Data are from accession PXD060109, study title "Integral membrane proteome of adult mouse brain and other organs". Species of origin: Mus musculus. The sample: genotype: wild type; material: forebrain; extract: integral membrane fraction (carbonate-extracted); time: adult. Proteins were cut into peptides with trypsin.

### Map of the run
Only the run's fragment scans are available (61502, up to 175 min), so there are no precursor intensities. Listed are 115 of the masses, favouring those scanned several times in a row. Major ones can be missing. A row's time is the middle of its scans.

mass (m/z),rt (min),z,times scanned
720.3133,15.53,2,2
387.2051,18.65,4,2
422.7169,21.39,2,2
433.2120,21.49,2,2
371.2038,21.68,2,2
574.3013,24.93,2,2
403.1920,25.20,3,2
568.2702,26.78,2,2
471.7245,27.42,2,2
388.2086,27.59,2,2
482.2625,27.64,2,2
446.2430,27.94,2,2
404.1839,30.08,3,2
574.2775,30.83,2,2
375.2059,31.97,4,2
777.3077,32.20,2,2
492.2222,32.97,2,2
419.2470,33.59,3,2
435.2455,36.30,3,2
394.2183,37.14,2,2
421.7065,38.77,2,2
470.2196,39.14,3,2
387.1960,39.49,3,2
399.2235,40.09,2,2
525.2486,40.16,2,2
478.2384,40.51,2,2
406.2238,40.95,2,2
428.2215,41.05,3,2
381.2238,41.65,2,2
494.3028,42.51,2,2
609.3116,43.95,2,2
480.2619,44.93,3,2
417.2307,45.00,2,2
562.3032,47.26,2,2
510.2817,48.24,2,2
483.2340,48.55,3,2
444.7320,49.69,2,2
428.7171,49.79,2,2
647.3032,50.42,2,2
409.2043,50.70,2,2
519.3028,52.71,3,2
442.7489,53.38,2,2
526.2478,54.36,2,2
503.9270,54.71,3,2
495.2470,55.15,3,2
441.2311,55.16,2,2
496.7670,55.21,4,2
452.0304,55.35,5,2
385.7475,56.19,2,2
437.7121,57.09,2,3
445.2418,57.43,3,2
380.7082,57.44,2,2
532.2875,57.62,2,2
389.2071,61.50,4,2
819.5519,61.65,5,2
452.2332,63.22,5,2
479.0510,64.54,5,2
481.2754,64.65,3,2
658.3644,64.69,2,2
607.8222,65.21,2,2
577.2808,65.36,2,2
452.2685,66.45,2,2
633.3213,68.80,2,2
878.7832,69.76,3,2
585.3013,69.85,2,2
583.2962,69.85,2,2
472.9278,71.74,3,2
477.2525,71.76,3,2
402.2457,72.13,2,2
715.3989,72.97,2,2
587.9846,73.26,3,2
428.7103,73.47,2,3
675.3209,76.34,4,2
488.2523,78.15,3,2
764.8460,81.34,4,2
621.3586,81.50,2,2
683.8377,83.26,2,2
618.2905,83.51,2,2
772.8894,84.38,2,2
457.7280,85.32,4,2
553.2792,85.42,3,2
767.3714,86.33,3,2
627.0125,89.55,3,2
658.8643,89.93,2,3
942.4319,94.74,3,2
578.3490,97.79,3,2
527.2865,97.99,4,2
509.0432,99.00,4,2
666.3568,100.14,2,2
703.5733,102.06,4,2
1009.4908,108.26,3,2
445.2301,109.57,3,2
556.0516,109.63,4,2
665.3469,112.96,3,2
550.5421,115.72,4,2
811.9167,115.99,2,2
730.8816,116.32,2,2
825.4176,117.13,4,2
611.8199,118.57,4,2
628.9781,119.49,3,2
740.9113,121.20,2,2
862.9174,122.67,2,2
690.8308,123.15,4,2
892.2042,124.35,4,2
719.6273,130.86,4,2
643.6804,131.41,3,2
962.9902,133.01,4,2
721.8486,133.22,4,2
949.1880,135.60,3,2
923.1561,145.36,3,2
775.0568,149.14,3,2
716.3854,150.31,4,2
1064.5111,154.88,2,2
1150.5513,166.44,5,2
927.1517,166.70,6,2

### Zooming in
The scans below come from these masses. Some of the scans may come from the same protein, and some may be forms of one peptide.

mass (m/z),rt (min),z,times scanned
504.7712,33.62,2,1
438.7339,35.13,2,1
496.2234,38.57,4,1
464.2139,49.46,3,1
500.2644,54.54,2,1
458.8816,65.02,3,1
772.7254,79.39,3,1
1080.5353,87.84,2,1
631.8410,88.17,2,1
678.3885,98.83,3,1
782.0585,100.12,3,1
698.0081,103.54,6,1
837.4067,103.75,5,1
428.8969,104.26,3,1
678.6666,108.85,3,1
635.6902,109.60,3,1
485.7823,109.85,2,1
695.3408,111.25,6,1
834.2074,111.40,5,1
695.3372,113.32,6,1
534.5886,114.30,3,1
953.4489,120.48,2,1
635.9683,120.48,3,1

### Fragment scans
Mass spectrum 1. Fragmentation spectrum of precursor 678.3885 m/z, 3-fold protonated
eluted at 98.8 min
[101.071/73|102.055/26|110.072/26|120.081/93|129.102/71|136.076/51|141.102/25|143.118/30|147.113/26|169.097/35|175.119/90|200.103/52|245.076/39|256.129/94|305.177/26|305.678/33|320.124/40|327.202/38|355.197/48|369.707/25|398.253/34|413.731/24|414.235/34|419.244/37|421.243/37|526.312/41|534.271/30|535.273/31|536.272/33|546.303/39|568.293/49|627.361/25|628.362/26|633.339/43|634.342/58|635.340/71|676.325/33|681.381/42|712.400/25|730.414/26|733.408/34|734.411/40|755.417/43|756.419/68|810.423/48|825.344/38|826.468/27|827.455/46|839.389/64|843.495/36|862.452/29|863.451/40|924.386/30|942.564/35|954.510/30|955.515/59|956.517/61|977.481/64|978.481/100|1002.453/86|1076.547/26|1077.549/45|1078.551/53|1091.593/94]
What each peak is: 175.119 y1 +R | 568.293 y5 | 681.381 y6 +I | 810.423 y7 +E | 1091.593 y10 +PAL | 546.303 y10^2 | 730.414 b7 | 843.495 b8 +I | 942.564 b9 +V | 712.400 b7-18 | 826.468 b8-17 | 101.071 imm Q | 102.055 imm E | 110.072 imm H
First choice: KISSVQSIVPALEIANAHR
Match confidence: 90%
Looks chimeric with: RLQQTQAQVDEVVDIMR (3+), giving 398.253 b3 | 419.244 y3 | 526.312 b4 | 534.271 y4 | 627.361 b5 | 633.339 y5 | 755.417 b6 | 954.510 b8

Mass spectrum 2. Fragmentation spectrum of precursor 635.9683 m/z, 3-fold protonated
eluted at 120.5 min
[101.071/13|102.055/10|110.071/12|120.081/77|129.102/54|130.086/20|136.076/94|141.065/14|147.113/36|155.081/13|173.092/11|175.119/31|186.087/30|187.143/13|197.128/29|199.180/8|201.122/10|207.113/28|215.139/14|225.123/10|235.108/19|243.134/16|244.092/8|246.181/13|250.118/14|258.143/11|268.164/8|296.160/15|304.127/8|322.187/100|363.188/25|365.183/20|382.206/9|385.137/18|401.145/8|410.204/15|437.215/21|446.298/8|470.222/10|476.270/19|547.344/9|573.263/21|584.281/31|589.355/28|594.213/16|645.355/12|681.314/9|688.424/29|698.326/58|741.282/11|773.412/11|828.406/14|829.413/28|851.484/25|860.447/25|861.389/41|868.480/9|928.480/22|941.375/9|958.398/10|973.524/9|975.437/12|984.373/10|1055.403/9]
What each peak is: 147.113 y1 +K | 363.188 y3 +SE | 476.270 y4 +L | 589.355 y5 +L | 688.424 y6 +V | 851.484 y7 +Y | 186.087 b2 +GQ | 594.213 b5 +KC(+47.98)E | 741.282 b6 +F | 984.373 b8 +QD | 1055.403 b9 +A | 129.102 y1-18 | 130.086 y1-17 | 258.143 y2-18 | 173.092 y3-18^2 | 101.071 imm Q | 102.055 imm E | 120.081 imm F | 136.076 imm Y
First choice: GQKC(+47.98)EFQDAYVLLSEK
Match confidence: 85%

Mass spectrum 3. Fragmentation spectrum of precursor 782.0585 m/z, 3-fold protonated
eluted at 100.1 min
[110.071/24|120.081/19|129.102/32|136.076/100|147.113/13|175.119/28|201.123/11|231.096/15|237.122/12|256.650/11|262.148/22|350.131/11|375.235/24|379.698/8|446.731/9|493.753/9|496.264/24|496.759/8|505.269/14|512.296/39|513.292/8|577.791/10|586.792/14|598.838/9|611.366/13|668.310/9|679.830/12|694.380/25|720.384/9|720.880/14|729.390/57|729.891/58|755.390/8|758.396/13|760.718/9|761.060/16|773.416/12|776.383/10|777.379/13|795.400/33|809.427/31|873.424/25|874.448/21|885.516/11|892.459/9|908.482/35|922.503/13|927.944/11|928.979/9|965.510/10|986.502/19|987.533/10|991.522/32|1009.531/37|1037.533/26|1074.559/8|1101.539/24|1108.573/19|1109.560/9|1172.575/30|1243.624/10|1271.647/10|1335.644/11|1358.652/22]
What each peak is: 175.119 y1 +R | 262.148 y2 +S | 375.235 y3 +L | 512.296 y4 +H | 256.650 y4^2 | 611.366 y5 +V | 758.396 y6 +M(+15.99) | 379.698 y6^2 | 873.424 y7 +D | 986.502 y8 +L | 493.753 y8^2 | 1101.539 y9 +D | 1335.644 y11 +YA | 668.310 y11^2 | 795.400 b7 | 908.482 b8 +L | 1009.531 b9 +T | 505.269 b9^2 | 1172.575 b10 +Y | 586.792 b10^2 | 1243.624 b11 +A | 1358.652 b12 +D | 679.830 b12^2 | 809.427 y7-64 | 922.503 y8-64 | 1037.533 y9-64 | 1108.573 y10-64 | 777.379 b7-18 | 991.522 b9-18 | 496.264 b9-18^2 | 496.759 b9-17^2 | 577.791 b10-18^2 | 760.718 prec-64^3 | 776.383 prec-17^3 | 201.123 int(LS) | 110.071 imm H | 136.076 imm Y
First choice: VPRPEDTLTYADLDM(+15.99)VHLSR
Match confidence: 99%

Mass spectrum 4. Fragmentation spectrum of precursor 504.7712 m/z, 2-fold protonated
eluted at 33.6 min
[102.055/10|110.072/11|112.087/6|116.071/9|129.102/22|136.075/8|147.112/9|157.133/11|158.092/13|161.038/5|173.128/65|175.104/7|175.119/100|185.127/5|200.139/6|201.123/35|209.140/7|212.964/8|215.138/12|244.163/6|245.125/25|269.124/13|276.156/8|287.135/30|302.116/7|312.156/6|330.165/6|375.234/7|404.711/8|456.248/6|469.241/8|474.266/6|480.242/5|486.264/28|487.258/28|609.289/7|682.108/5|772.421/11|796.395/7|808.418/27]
What each peak is: 147.112 y1 +K | 276.156 y2 +E | 480.242 y4 +GF | 609.289 y5 +E | 808.418 y7 +AK | 404.711 y7^2 | 201.123 b2 +SI | 129.102 y1-18 | 173.128 a2 | 244.163 a3 | 102.055 imm E
First choice: SIAKEGFEK
Match confidence: 80%

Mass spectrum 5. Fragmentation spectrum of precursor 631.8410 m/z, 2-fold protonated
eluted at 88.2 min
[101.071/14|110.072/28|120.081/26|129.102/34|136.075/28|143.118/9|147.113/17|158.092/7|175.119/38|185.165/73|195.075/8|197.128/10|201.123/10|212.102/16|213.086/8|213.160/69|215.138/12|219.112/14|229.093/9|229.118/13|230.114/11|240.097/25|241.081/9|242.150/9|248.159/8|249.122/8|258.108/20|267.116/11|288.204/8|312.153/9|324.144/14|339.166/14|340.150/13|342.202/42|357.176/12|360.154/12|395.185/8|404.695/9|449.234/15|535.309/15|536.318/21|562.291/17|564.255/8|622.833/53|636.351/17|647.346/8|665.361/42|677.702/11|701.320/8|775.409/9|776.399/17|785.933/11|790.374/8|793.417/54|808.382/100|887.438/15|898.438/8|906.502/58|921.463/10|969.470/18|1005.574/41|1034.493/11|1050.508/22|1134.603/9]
What each peak is: 175.119 y1 +R | 288.204 y2 +I | 536.318 y4 +TF | 665.361 y5 +E | 793.417 y6 +Q | 906.502 y7 +L | 1005.574 y8 +V | 258.108 b2 +QE | 357.176 b3 +V | 158.092 y1-17 | 647.346 y5-18 | 775.409 y6-18 | 776.399 y6-17 | 240.097 b2-18 | 241.081 b2-17 | 339.166 b3-18 | 340.150 b3-17 | 101.071 a1 | 230.114 a2 | 622.833 prec-18^2 | 342.202 int(EVL) | 120.081 imm F
First choice: QEVLQETFIR
Match confidence: 99%

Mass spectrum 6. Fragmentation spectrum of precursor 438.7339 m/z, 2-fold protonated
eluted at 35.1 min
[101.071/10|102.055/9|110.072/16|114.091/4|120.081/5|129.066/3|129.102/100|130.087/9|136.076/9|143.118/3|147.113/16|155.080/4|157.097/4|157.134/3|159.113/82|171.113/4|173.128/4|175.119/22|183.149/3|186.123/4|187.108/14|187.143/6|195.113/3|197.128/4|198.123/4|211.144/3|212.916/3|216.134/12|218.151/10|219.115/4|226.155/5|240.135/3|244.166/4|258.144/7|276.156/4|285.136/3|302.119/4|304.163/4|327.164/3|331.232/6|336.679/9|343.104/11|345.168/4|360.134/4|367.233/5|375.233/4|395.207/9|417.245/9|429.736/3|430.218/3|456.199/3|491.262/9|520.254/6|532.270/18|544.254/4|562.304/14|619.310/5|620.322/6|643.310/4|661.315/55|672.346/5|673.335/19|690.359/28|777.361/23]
What each peak is: 147.113 y1 +K | 218.151 y2 +A | 331.232 y3 +L | 491.262 y4 +C(+57.02) | 562.304 y5 +A | 690.359 y6 +Q | 187.108 b2 +SV | 129.102 y1-18 | 130.087 y1-17 | 673.335 y6-17 | 159.113 a2 | 429.736 prec-18^2 | 430.218 prec-17^2 | 360.134 int(QAC(+57.02)) | 101.071 imm Q
First choice: SVQAC(+57.02)LAK
Match confidence: 99%

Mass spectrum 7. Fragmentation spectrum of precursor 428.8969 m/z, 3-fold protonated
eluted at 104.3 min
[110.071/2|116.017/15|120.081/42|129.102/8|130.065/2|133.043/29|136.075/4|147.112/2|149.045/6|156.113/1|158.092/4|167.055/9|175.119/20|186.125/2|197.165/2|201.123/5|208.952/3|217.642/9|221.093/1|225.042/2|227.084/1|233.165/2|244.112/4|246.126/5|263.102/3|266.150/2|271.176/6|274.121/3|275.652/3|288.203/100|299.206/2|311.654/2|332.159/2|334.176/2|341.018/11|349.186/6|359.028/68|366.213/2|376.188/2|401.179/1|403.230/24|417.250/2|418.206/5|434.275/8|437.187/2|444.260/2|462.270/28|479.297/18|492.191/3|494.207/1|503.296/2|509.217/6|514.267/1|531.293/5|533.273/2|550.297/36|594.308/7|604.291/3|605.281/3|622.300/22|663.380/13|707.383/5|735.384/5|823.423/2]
What each peak is: 175.119 y1 +R | 288.203 y2 +I | 403.230 y3 +D | 550.297 y4 +F | 275.652 y4^2 | 663.380 y5 +I | 186.125 b2 +KG | 349.186 b3 +Y | 462.270 b4 +I | 622.300 b5 +C(+57.02) | 311.654 b5^2 | 735.384 b6 +I | 158.092 y1-17 | 271.176 y2-17 | 533.273 y4-17 | 332.159 b3-17 | 444.260 b4-18 | 604.291 b5-18 | 434.275 a4 | 594.308 a5 | 221.093 int(GY) | 246.126 int(IC(+57.02)-28) | 263.102 int(FD) | 274.121 int(IC(+57.02)) | 334.176 int(GYI) | 376.188 int(IFD) | 437.187 int(YIC(+57.02)) | 494.207 int(GYIC(+57.02)) | 120.081 imm F | 133.043 imm C(cam) | 136.075 imm Y
First choice: KGYIC(+57.02)IFDIR
Match confidence: 99%

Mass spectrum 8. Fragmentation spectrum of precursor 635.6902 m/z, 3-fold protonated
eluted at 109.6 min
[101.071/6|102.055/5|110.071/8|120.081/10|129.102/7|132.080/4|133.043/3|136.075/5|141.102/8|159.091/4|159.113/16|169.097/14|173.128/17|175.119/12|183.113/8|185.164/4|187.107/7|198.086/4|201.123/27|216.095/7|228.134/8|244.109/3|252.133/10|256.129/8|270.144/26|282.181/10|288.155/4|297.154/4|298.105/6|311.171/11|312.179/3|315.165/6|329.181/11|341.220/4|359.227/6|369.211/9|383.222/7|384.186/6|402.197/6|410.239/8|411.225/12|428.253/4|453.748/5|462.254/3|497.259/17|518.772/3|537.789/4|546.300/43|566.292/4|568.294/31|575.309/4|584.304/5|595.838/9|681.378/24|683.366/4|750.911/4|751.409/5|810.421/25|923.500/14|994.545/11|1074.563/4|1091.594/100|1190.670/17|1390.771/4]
Relative to scan 1, the neutral mass is about 128.09 Da lighter. Recurring here: that scan's y1, y5, y6, y7, y10 and y10^2.
What each peak is: 175.119 y1 +R | 312.179 y2 +H | 497.259 y4 +NA | 568.294 y5 +A | 681.378 y6 +I | 810.421 y7 +E | 923.500 y8 +L | 462.254 y8^2 | 994.545 y9 +A | 1091.594 y10 +P | 546.300 y10^2 | 1190.670 y11 +V | 595.838 y11^2 | 1390.771 y13 +SI | 201.123 b2 +IS | 288.155 b3 +S | 453.748 y8-17^2 | 1074.563 y10-17 | 537.789 y10-17^2 | 750.911 y14-18^2 | 751.409 y14-17^2 | 183.113 b2-18 | 270.144 b3-18 | 369.211 b4-18 | 584.304 b6-18 | 173.128 a2 | 141.102 int(PA-28) | 159.113 int(SV-28) | 169.097 int(PA) | 187.107 int(SV) | 228.134 int(VQ) | 282.181 int(PAL) | 297.154 int(SVQ-18) | 311.171 int(QSI-18) | 315.165 int(SVQ) | 329.181 int(QSI) | 402.197 int(SSVQ) | 411.225 int(PALE) | 428.253 int(VQSI) | 101.071 imm Q | 102.055 imm E | 110.071 imm H
First choice: ISSVQSIVPALEIANAHR
Match confidence: 99%

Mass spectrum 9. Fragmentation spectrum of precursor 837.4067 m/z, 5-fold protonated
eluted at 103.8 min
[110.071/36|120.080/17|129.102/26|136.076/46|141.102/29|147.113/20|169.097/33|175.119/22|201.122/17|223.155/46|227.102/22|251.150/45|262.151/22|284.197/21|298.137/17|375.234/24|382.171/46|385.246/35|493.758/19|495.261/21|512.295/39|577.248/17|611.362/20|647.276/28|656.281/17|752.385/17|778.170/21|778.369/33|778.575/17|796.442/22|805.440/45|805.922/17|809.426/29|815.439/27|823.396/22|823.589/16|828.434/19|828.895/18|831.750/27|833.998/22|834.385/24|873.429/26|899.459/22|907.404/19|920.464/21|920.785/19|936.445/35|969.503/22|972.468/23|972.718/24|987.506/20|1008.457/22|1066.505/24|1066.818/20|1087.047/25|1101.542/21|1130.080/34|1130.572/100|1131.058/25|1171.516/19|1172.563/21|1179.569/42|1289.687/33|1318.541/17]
Compared with scan 3, this peptide measures about 1838.84 Da heavier. Recurring here: scan 3's y1, y2, y3, y4, y5, y7, y8^2 and y9.
What each peak is: 175.119 y1 +R | 262.151 y2 +S | 375.234 y3 +L | 512.295 y4 +H | 611.362 y5 +V | 873.429 y7 +DM(+15.99) | 493.758 y8^2 +L | 1101.542 y9 +D | 1172.563 y10 +A | 920.464 y24^3 | 169.097 b2 +AP | 298.137 b3 +E | 577.248 b10^2 | 656.281 b12^2 +AS | 1066.505 b29^3 | 495.261 y4-17 | 809.426 y7-64 | 647.276 b12-18^2 | 141.102 a2 | 833.998 prec-17^5 | 110.071 imm H | 136.076 imm Y
First choice: APEPNNHTEYASIETGKVPRPEDTLTYADLDM(+15.99)VHLSR
Match confidence: 90%

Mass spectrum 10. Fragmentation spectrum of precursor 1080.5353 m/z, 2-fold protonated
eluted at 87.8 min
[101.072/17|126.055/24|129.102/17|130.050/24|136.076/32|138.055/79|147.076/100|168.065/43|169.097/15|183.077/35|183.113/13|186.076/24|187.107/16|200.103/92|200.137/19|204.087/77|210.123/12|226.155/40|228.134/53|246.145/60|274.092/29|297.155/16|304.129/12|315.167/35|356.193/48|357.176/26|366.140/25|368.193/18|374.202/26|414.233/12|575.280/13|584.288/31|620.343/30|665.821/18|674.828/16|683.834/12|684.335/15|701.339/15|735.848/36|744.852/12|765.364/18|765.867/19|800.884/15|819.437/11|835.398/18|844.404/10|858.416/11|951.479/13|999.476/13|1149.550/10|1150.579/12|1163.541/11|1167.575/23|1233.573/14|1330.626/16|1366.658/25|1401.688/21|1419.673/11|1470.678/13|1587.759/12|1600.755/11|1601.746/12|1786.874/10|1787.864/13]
What each peak is: 147.076 y1 +Q | 246.145 y2 +V | 374.202 y3 +Q | 1470.678 y13 | 200.103 b2 +AQ | 297.155 b3 +P | 368.193 b4 +A | 819.437 b8 | 1150.579 b11 +PSF | 1366.658 b13 +SE | 683.834 b13^2 | 765.364 b14^2 +Y | 1600.755 b15 +A | 800.884 b15^2 | 844.404 b16^2 +S | 1786.874 b17 +V | 130.050 y1-17 | 228.134 y2-18 | 356.193 y3-18 | 357.176 y3-17 | 183.077 b2-17 | 674.828 b13-18^2 | 835.398 b16-18^2 | 315.167 int(SVQ) | 414.233 int(SVQV) | 620.343 int(PAPKPE) | 101.072 imm Q | 136.076 imm Y | 684.335 b13^2 13C | 765.867 b14^2 13C | 1601.746 b15 13C | 1787.864 b17 13C
First choice: AQPAPKPEPSFSEYASVQVQ
Match confidence: 99%

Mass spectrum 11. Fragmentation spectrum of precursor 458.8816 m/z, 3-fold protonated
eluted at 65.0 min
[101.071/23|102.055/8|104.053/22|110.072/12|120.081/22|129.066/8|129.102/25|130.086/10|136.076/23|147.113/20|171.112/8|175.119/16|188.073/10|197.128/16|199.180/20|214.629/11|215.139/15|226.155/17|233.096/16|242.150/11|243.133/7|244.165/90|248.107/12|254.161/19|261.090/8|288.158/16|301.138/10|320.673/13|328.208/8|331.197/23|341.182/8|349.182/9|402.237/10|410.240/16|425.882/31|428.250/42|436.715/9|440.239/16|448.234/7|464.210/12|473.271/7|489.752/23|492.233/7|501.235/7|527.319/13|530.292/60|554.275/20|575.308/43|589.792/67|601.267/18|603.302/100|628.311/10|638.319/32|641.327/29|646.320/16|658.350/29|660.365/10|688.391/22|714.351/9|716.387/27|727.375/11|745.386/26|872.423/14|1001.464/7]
What each peak is: 175.119 y1 +R | 349.182 y3 +SS | 464.210 y4 +D | 601.267 y5 +H | 301.138 y5^2 | 714.351 y6 +L | 872.423 y8 +SA | 436.715 y8^2 | 1001.464 y9 +E | 501.235 y9^2 | 261.090 b2 +ME | 492.233 y9-18^2 | 233.096 a2 | 102.055 imm E | 104.053 imm M | 110.072 imm H
First choice: MELESALHDSSR
Match confidence: 90%
Looks chimeric with: RPWYIQGAASPK (3+), giving 147.113 y1 | 244.165 y2 | 254.161 b2 | 331.197 y3 | 402.237 y4 | 440.239 b3 | 473.271 y5 | 530.292 y6 | 603.302 b4 | 658.350 y7 | 716.387 b5

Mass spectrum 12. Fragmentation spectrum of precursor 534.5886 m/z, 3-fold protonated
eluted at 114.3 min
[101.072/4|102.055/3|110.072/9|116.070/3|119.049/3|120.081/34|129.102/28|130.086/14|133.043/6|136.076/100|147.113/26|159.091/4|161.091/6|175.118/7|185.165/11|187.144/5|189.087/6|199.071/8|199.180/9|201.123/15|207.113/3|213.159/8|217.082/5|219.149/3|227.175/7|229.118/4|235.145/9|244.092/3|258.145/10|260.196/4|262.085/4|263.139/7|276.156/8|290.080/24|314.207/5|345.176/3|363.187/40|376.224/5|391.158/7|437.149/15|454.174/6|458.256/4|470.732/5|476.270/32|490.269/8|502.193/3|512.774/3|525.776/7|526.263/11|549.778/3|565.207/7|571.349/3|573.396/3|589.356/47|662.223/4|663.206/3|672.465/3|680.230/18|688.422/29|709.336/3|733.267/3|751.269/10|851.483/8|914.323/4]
Against scan 2, the neutral mass is about 304.14 Da lighter. The peaks in common include scan 2's y1, y3, y4, y5, y6 and y7. Shifted by that mass: that scan's b5 to 290.080 (b2 here), b6 to 437.149 (b3 here), b8 to 680.230 (b5 here), b9 to 751.269 (b6 here).
What each peak is: 147.113 y1 +K | 276.156 y2 +E | 363.187 y3 +S | 476.270 y4 +L | 589.356 y5 +L | 688.422 y6 +V | 851.483 y7 +Y | 290.080 b2 +C(+57.02)E | 437.149 b3 +F | 565.207 b4 +Q | 680.230 b5 +D | 751.269 b6 +A | 914.323 b7 +Y | 129.102 y1-18 | 130.086 y1-17 | 258.145 y2-18 | 345.176 y3-18 | 458.256 y4-18 | 571.349 y5-18 | 662.223 b5-18 | 663.206 b5-17 | 733.267 b6-18 | 133.043 a1 | 262.085 a2 | 185.165 int(VL-28) | 189.087 int(SE-28) | 199.071 int(SE-18) | 199.180 int(LL-28) | 201.123 int(LS) | 213.159 int(VL) | 217.082 int(SE) | 227.175 int(LL) | 235.145 int(YV-28) | 244.092 int(QD) | 263.139 int(YV) | 314.207 int(LLS) | 376.224 int(YVL) | 391.158 int(FQD) | 101.072 imm Q | 102.055 imm E | 120.081 imm F | 136.076 imm Y
First choice: C(+57.02)EFQDAYVLLSEK
Match confidence: 99%

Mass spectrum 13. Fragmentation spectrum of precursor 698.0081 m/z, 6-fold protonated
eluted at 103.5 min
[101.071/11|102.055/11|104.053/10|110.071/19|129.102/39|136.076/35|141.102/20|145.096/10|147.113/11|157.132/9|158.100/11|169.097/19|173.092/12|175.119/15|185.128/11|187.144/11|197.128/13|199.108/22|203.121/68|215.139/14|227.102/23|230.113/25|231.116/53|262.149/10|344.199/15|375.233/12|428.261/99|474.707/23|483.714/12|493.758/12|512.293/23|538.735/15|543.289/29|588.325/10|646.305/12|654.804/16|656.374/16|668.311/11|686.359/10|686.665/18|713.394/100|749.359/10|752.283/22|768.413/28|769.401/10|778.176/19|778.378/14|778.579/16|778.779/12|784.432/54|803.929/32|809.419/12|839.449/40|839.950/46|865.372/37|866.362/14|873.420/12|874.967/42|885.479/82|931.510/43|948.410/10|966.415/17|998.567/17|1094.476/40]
Same neutral mass as scan 9, at another charge and at about the same time. The peaks in common include that scan's b2, y1, y2, y3, y4, y7 and y8^2.
What each peak is: 175.119 y1 +R | 262.149 y2 +S | 375.233 y3 +L | 512.293 y4 +H | 873.420 y7 +DM(+15.99)V | 493.758 y8^2 +L | 169.097 b2 +AP | 809.419 y7-64 | 141.102 a2 | 102.055 imm E | 104.053 imm M | 110.071 imm H | 136.076 imm Y
First choice: APEPNNHTEYASIETGKVPRPEDTLTYADLDM(+15.99)VHLSR
Match confidence: 60%

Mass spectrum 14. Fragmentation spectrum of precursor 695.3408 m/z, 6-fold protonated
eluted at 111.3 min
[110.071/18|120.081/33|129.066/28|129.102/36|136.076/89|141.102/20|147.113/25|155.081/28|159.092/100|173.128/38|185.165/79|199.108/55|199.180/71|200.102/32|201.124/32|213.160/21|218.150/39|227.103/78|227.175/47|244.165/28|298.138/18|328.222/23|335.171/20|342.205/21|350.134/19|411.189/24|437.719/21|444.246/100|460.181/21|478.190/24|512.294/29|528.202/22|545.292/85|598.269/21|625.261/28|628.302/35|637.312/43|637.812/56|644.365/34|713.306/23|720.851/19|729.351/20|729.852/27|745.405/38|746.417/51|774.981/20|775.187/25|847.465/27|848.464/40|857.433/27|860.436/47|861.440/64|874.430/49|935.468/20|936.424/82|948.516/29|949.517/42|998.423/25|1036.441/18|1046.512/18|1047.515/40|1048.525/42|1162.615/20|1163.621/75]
Against scan 9, this peptide measures about 16.00 Da lighter. Shared peaks include that scan's b3 and y4. Shifted by that mass: scan 9's y7 to 857.433.
What each peak is: 512.294 y4 | 857.433 y7 +DMV | 298.138 b3 +APE | 141.102 a2 | 110.071 imm H | 136.076 imm Y
First choice: APEPNNHTEYASIETGKVPRPEDTLTYADLDMVHLSR
Match confidence: 60%

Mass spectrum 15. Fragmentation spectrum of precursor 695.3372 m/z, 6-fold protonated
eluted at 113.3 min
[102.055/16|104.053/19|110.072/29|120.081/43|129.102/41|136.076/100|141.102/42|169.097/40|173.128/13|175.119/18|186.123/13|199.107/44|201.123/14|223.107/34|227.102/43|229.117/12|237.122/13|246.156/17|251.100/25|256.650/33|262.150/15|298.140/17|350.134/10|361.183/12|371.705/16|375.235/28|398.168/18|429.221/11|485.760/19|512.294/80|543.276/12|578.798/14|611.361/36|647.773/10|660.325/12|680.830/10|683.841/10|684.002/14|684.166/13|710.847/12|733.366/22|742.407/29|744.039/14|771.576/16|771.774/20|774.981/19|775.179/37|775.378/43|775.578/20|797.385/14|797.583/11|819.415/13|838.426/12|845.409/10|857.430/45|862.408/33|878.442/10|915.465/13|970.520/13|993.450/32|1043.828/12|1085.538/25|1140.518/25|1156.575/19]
Compared with scan 9, the neutral mass is about 16.02 Da lighter. Recurring here: scan 9's b2, b3, y1, y2, y3, y4 and y5. Shifted by that mass, divided by the ion's charge: scan 9's y7 to 857.430, y8^2 to 485.760, y9 to 1085.538.
What each peak is: 175.119 y1 +R | 262.150 y2 +S | 375.235 y3 +L | 512.294 y4 +H | 256.650 y4^2 | 611.361 y5 +V | 742.407 y6 +M | 371.705 y6^2 | 857.430 y7 +D | 429.221 y7^2 | 970.520 y8 +L | 485.760 y8^2 | 1085.538 y9 +D | 543.276 y9^2 | 1156.575 y10 +A | 578.798 y10^2 | 660.325 y11^2 +Y | 710.847 y12^2 +T | 819.415 y21^3 | 838.426 y22^3 +G | 169.097 b2 +AP | 298.140 b3 +E | 647.773 b12-17^2 | 141.102 a2 | 173.128 int(SI-28) | 186.123 int(GK) | 199.107 int(PE-28) | 201.123 int(SI) | 227.102 int(PE) | 229.117 int(DL) | 350.134 int(YAD) | 102.055 imm E | 104.053 imm M | 110.072 imm H | 136.076 imm Y
First choice: APEPNNHTEYASIETGKVPRPEDTLTYADLDMVHLSR
Match confidence: 90%

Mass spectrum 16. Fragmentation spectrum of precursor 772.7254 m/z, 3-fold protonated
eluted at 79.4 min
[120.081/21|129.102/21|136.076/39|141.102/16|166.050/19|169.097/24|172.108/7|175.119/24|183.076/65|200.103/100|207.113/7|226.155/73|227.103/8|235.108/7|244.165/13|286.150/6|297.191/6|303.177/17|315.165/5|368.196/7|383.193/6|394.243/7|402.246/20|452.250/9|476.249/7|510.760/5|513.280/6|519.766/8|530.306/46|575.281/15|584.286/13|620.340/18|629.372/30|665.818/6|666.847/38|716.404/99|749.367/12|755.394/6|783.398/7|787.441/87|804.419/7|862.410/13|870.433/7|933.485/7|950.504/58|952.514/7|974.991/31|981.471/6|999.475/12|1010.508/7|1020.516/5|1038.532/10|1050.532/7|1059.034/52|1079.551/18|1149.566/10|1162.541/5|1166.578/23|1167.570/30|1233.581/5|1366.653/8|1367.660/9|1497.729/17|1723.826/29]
Relative to scan 10, the neutral mass is about 156.10 Da heavier. Recurring here: that scan's b2, b4 and b13. Shifted by that mass: scan 10's y1 to 303.177 (y2 here), y2 to 402.246 (y3 here), y3 to 530.306 (y4 here).
What each peak is: 175.119 y1 +R | 303.177 y2 +Q | 402.246 y3 +V | 530.306 y4 +Q | 629.372 y5 +V | 716.404 y6 +S | 787.441 y7 +A | 950.504 y8 +Y | 1079.551 y9 +E | 1166.578 y10 +S | 1497.729 y13 +PSF | 749.367 y13^2 | 1723.826 y15 +PE | 862.410 y15^2 | 974.991 y17^2 +PK | 1010.508 y18^2 +A | 1059.034 y19^2 +P | 200.103 b2 +AQ | 368.196 b4 +PA | 1366.653 b13 | 286.150 y2-17 | 513.280 y4-17 | 933.485 y8-17 | 575.281 y10-17^2 | 183.076 b2-17 | 172.108 a2 | 141.102 int(PA-28) | 169.097 int(PA) | 207.113 int(SF-28) | 226.155 int(PK) | 227.103 int(PE) | 235.108 int(SF) | 297.191 int(APK) | 315.165 int(SVQ) | 394.243 int(PAPK) | 452.250 int(PKPE) | 620.340 int(PAPKPE) | 120.081 imm F | 136.076 imm Y | 1367.660 b13 13C
First choice: AQPAPKPEPSFSEYASVQVQR
Match confidence: 99%

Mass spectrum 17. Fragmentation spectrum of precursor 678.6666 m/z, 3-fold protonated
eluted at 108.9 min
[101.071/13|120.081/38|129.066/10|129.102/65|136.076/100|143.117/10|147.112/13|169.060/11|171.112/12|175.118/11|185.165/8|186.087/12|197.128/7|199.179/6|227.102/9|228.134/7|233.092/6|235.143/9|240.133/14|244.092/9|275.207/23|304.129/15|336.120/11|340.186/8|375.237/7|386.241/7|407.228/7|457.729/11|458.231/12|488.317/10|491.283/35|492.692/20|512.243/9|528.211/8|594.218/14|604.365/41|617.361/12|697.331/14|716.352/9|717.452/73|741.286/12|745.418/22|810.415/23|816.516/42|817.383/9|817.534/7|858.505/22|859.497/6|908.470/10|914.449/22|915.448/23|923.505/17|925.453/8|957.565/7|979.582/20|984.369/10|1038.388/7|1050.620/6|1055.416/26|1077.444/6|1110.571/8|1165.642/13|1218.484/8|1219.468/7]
Relative to scan 2, the neutral mass is about 128.09 Da heavier. Shared peaks include scan 2's b2, b5, b6, b8, b9 and y1. Shifted by that mass: scan 2's y3 to 491.283 (y4 here), y4 to 604.365 (y5 here), y5 to 717.452 (y6 here), y6 to 816.516 (y7 here), y7 to 979.582 (y8 here).
What each peak is: 147.112 y1 +K | 275.207 y2 +K | 491.283 y4 +SE | 604.365 y5 +L | 717.452 y6 +L | 816.516 y7 +V | 979.582 y8 +Y | 1050.620 y9 +A | 1165.642 y10 +D | 186.087 b2 +GQ | 233.092 b4^2 +KC(+47.98) | 594.218 b5 +E | 741.286 b6 +F | 984.369 b8 +QD | 492.692 b8^2 | 1055.416 b9 +A | 528.211 b9^2 | 1218.484 b10 +Y | 129.102 y1-18 | 386.241 y3-18 | 169.060 b2-17 | 1038.388 b9-17 | 244.092 int(QD) | 101.071 imm Q | 120.081 imm F | 136.076 imm Y
First choice: GQKC(+47.98)EFQDAYVLLSEKK
Match confidence: 90%

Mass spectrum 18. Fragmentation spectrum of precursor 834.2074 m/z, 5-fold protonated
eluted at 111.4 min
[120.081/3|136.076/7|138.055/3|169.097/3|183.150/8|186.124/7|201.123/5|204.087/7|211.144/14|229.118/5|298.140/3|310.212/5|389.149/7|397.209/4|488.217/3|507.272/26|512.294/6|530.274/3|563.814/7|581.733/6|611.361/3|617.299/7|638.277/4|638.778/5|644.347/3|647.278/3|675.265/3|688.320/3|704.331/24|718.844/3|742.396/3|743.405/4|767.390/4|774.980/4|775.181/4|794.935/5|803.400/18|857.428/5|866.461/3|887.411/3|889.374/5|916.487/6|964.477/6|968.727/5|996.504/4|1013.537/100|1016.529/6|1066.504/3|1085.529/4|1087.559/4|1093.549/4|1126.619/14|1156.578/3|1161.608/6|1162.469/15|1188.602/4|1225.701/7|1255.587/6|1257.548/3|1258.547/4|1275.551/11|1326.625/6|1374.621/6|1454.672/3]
The same neutral mass as scan 15, in a different charge state, but 2 min earlier. The peaks in common include scan 15's b2, b3, y4, y5, y6, y7 and y10.
What each peak is: 512.294 y4 | 611.361 y5 +V | 742.396 y6 +M | 857.428 y7 +D | 1156.578 y10 +ADL | 767.390 y13^2 +LTY | 169.097 b2 +AP | 298.140 b3 +E | 1066.504 b29^3 | 647.278 b12-18^2 | 136.076 imm Y
First choice: APEPNNHTEYASIETGKVPRPEDTLTYADLDMVHLSR
Match confidence: 90%
Looks chimeric with: VEC(+57.02)VGSEGASEGIVLPLVSSNSGPR (3+), giving 229.118 b2 | 389.149 b3 | 488.217 b4 | 617.299 y6 | 704.331 y7 | 803.400 y8 | 889.374 b9 | 916.487 y9 | 1013.537 y10 | 1126.619 y11 | 1162.469 b12 | 1275.551 b13 | 1374.621 b14

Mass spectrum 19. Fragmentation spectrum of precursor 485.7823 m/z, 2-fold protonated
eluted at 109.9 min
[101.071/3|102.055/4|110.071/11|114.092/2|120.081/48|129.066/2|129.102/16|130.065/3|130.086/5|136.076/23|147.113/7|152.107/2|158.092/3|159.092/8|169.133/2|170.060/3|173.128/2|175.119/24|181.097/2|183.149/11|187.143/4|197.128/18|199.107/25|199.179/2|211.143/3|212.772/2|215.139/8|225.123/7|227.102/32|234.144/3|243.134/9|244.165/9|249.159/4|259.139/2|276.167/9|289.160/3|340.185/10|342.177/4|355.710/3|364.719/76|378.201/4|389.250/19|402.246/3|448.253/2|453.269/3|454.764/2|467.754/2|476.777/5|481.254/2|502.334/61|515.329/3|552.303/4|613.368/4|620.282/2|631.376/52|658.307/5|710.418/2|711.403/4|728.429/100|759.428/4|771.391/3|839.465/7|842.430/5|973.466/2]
What each peak is: 175.119 y1 +R | 276.167 y2 +T | 389.250 y3 +I | 502.334 y4 +L | 631.376 y5 +E | 211.143 b2 +LP | 340.185 b3 +E | 158.092 y1-17 | 259.139 y2-17 | 613.368 y5-18 | 839.465 y7-18 | 183.149 a2 | 476.777 prec-18^2 | 102.055 imm E
First choice: LPEELITR
Match confidence: 99%
Looks chimeric with: WSLPMALSVC(+57.02)HR (3+), giving 658.307 y5 | 771.391 y6 | 842.430 y7 | 973.466 y8

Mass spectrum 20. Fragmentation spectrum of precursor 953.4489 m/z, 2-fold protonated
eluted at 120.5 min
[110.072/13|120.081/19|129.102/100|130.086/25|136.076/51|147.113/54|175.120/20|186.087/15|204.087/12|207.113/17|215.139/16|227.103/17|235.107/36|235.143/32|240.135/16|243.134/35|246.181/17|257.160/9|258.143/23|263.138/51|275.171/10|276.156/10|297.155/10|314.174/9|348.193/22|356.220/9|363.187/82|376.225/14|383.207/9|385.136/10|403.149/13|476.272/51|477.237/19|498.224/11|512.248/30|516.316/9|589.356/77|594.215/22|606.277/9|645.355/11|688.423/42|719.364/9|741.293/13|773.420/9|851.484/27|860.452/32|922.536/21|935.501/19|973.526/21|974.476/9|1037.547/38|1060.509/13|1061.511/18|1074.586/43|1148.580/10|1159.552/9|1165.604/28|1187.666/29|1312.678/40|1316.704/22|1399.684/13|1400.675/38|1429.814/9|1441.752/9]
Same neutral mass as scan 2, at another charge and at about the same time. The peaks in common include that scan's b5, b6, y1, y3, y4, y5, y6 and y7.
What each peak is: 147.113 y1 +K | 276.156 y2 +E | 363.187 y3 +S | 476.272 y4 +L | 589.356 y5 +L | 688.423 y6 +V | 851.484 y7 +Y | 922.536 y8 +A | 1037.547 y9 +D | 1165.604 y10 +Q | 1312.678 y11 +F | 186.087 b2 +GQ | 594.215 b5 +KC(+47.98)E | 741.293 b6 +F | 129.102 y1-18 | 130.086 y1-17 | 258.143 y2-18 | 1148.580 y10-17 | 297.155 b3-17 | 207.113 int(AY-28) | 235.107 int(AY) | 235.143 int(YV-28) | 257.160 int(QK) | 263.138 int(YV) | 376.225 int(YVL) | 120.081 imm F | 136.076 imm Y
First choice: GQKC(+47.98)EFQDAYVLLSEK
Match confidence: 85%

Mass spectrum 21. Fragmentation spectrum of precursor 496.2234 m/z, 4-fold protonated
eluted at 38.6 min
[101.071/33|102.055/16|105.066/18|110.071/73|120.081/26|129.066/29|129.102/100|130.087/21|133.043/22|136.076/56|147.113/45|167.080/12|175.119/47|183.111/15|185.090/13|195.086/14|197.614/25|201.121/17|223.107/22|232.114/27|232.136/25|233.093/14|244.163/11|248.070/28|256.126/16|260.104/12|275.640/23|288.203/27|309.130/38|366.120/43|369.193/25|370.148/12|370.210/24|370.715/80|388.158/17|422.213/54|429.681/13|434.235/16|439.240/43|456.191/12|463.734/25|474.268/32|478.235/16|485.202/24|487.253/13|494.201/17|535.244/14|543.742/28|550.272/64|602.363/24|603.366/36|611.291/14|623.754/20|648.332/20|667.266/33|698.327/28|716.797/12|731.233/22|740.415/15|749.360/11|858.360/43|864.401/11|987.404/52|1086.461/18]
What each peak is: 175.119 y1 +R | 232.136 y2 +G | 369.193 y3 +H | 611.291 y5 +NQ | 698.327 y6 +S | 858.360 y7 +C(+57.02) | 429.681 y7^2 | 987.404 y8 +E | 494.201 y8^2 | 1086.461 y9 +V | 543.742 y9^2 | 623.754 y10^2 +C(+57.02) | 667.266 y11^2 +S | 716.797 y12^2 +V | 195.086 b2 +HG | 309.130 b3 +N | 422.213 b4 +I | 550.272 b5 +Q | 275.640 b5^2 | 485.202 y8-18^2 | 101.071 imm Q | 102.055 imm E | 110.071 imm H | 133.043 imm C(cam)
First choice: HGNIQVSC(+57.02)VEC(+57.02)SNQHGR
Match confidence: 99%

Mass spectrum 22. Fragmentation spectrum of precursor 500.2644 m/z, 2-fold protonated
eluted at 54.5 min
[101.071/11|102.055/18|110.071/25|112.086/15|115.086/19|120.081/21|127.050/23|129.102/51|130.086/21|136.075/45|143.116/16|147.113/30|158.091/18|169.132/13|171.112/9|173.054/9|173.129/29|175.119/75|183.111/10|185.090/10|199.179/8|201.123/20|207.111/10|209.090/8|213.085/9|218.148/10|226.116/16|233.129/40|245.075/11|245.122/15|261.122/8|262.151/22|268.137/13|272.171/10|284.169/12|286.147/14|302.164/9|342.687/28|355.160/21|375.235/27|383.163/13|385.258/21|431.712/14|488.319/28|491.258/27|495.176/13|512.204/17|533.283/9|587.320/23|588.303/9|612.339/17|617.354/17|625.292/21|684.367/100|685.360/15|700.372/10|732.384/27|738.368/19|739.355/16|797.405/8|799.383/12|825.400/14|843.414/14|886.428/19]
What each peak is: 175.119 y1 +R | 262.151 y2 +S | 375.235 y3 +L | 488.319 y4 +L | 617.354 y5 +E | 732.384 y6 +D | 268.137 b2 +(-17.03)-QR | 383.163 b3 +D | 512.204 b4 +E | 625.292 b5 +L | 738.368 b6 +L | 825.400 b7 +S | 158.091 y1-17 | 245.122 y2-17 | 495.176 b4-17 | 797.405 a7 | 491.258 prec-18^2 | 101.071 imm Q | 102.055 imm E | 112.086 imm R-17
First choice: (-17.03)-QRDELLSR
Match confidence: 99%

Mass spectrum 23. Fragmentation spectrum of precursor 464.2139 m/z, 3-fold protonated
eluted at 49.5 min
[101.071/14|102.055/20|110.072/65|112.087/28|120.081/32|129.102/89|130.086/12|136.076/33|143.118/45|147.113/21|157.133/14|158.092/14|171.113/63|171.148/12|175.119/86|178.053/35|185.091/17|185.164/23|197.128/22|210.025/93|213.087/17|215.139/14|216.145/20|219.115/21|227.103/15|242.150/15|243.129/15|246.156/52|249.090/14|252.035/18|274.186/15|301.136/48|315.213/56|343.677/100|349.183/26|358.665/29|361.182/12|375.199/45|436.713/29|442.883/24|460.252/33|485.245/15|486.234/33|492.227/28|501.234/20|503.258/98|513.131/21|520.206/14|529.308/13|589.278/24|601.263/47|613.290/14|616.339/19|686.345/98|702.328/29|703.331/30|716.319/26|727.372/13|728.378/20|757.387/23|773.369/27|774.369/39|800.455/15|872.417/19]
Compared with scan 11, the neutral mass is about 16.00 Da heavier. The peaks in common include that scan's y1, y3, y5, y5^2, y8, y8^2 and y9^2.
What each peak is: 175.119 y1 +R | 349.183 y3 +SS | 601.263 y5 +HD | 301.136 y5^2 | 872.417 y8 +SAL | 436.713 y8^2 | 501.234 y9^2 +E | 158.092 y1-17 | 492.227 y9-18^2 | 613.290 y11-18^2 | 213.087 b2-64 | 249.090 a2 | 102.055 imm E | 110.072 imm H | 112.087 imm R-17
First choice: M(+15.99)ELESALHDSSR
Match confidence: 90%
Looks chimeric with: KLEESDALQEAR (3+), giving 246.156 y2 | 375.199 y3 | 503.258 y4 | 616.339 y5 | 702.328 b6 | 773.369 b7

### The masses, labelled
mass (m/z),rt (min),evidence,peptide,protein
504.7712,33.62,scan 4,SIAKEGFEK (uncertain),"Hspd1, if the peptide is right"
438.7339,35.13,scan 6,SVQAC(+57.02)LAK,Dmxl2
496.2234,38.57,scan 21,HGNIQVSC(+57.02)VEC(+57.02)SNQHGR,Dmxl2
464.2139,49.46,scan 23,M(+15.99)ELESALHDSSR,Gpc1
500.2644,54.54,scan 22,(-17.03)-QRDELLSR,Gosr2
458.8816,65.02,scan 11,MELESALHDSSR,Gpc1
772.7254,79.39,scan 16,AQPAPKPEPSFSEYASVQVQR,Sirpa
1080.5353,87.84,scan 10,AQPAPKPEPSFSEYASVQVQ,Sirpa
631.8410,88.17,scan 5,QEVLQETFIR,Dmxl2
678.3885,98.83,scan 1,KISSVQSIVPALEIANAHR,Hspd1
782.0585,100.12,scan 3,VPRPEDTLTYADLDM(+15.99)VHLSR,Sirpa
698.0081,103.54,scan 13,APEPNNHTEYASIETGKVPRPEDTLTYADLDM(+15.99)VHLSR (uncertain),"Sirpa, if the peptide is right"
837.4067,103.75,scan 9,APEPNNHTEYASIETGKVPRPEDTLTYADLDM(+15.99)VHLSR,Sirpa
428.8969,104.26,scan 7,KGYIC(+57.02)IFDIR,Dmxl2
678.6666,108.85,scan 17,GQKC(+47.98)EFQDAYVLLSEKK,Hspd1
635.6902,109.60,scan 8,ISSVQSIVPALEIANAHR,Hspd1
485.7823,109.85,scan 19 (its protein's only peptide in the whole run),LPEELITR,Mrpl9 (rests on one peptide)
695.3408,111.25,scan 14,APEPNNHTEYASIETGKVPRPEDTLTYADLDMVHLSR (uncertain),"Sirpa, if the peptide is right"
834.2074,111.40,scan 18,APEPNNHTEYASIETGKVPRPEDTLTYADLDMVHLSR,Sirpa
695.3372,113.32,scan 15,APEPNNHTEYASIETGKVPRPEDTLTYADLDMVHLSR,Sirpa
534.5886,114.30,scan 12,C(+57.02)EFQDAYVLLSEK,Hspd1
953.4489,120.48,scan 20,GQKC(+47.98)EFQDAYVLLSEK,Hspd1
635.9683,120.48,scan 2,GQKC(+47.98)EFQDAYVLLSEK,Hspd1

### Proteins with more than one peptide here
- Scans 1, 2, 8, 12, 17 and 20: 5 peptides of 60 kDa heat shock protein, mitochondrial (Hspd1, P63038). These scans cover residues 234-268 of its 573 residues. Scan 4 may belong here too.
- Scans 3, 9, 10, 15, 16 and 18: 4 peptides of Tyrosine-protein phosphatase non-receptor type substrate 1 (Sirpa, P97797). These scans cover residues 455-512 of its 513 residues. Scans 13 and 14 may belong here too.
- Scans 5, 6, 7 and 21: 4 peptides of DmX-like protein 2 (Dmxl2, Q8BPN8). These scans cover residues 55-71, 917-924, 2617-2626 and 2917-2926 of its 3032 residues.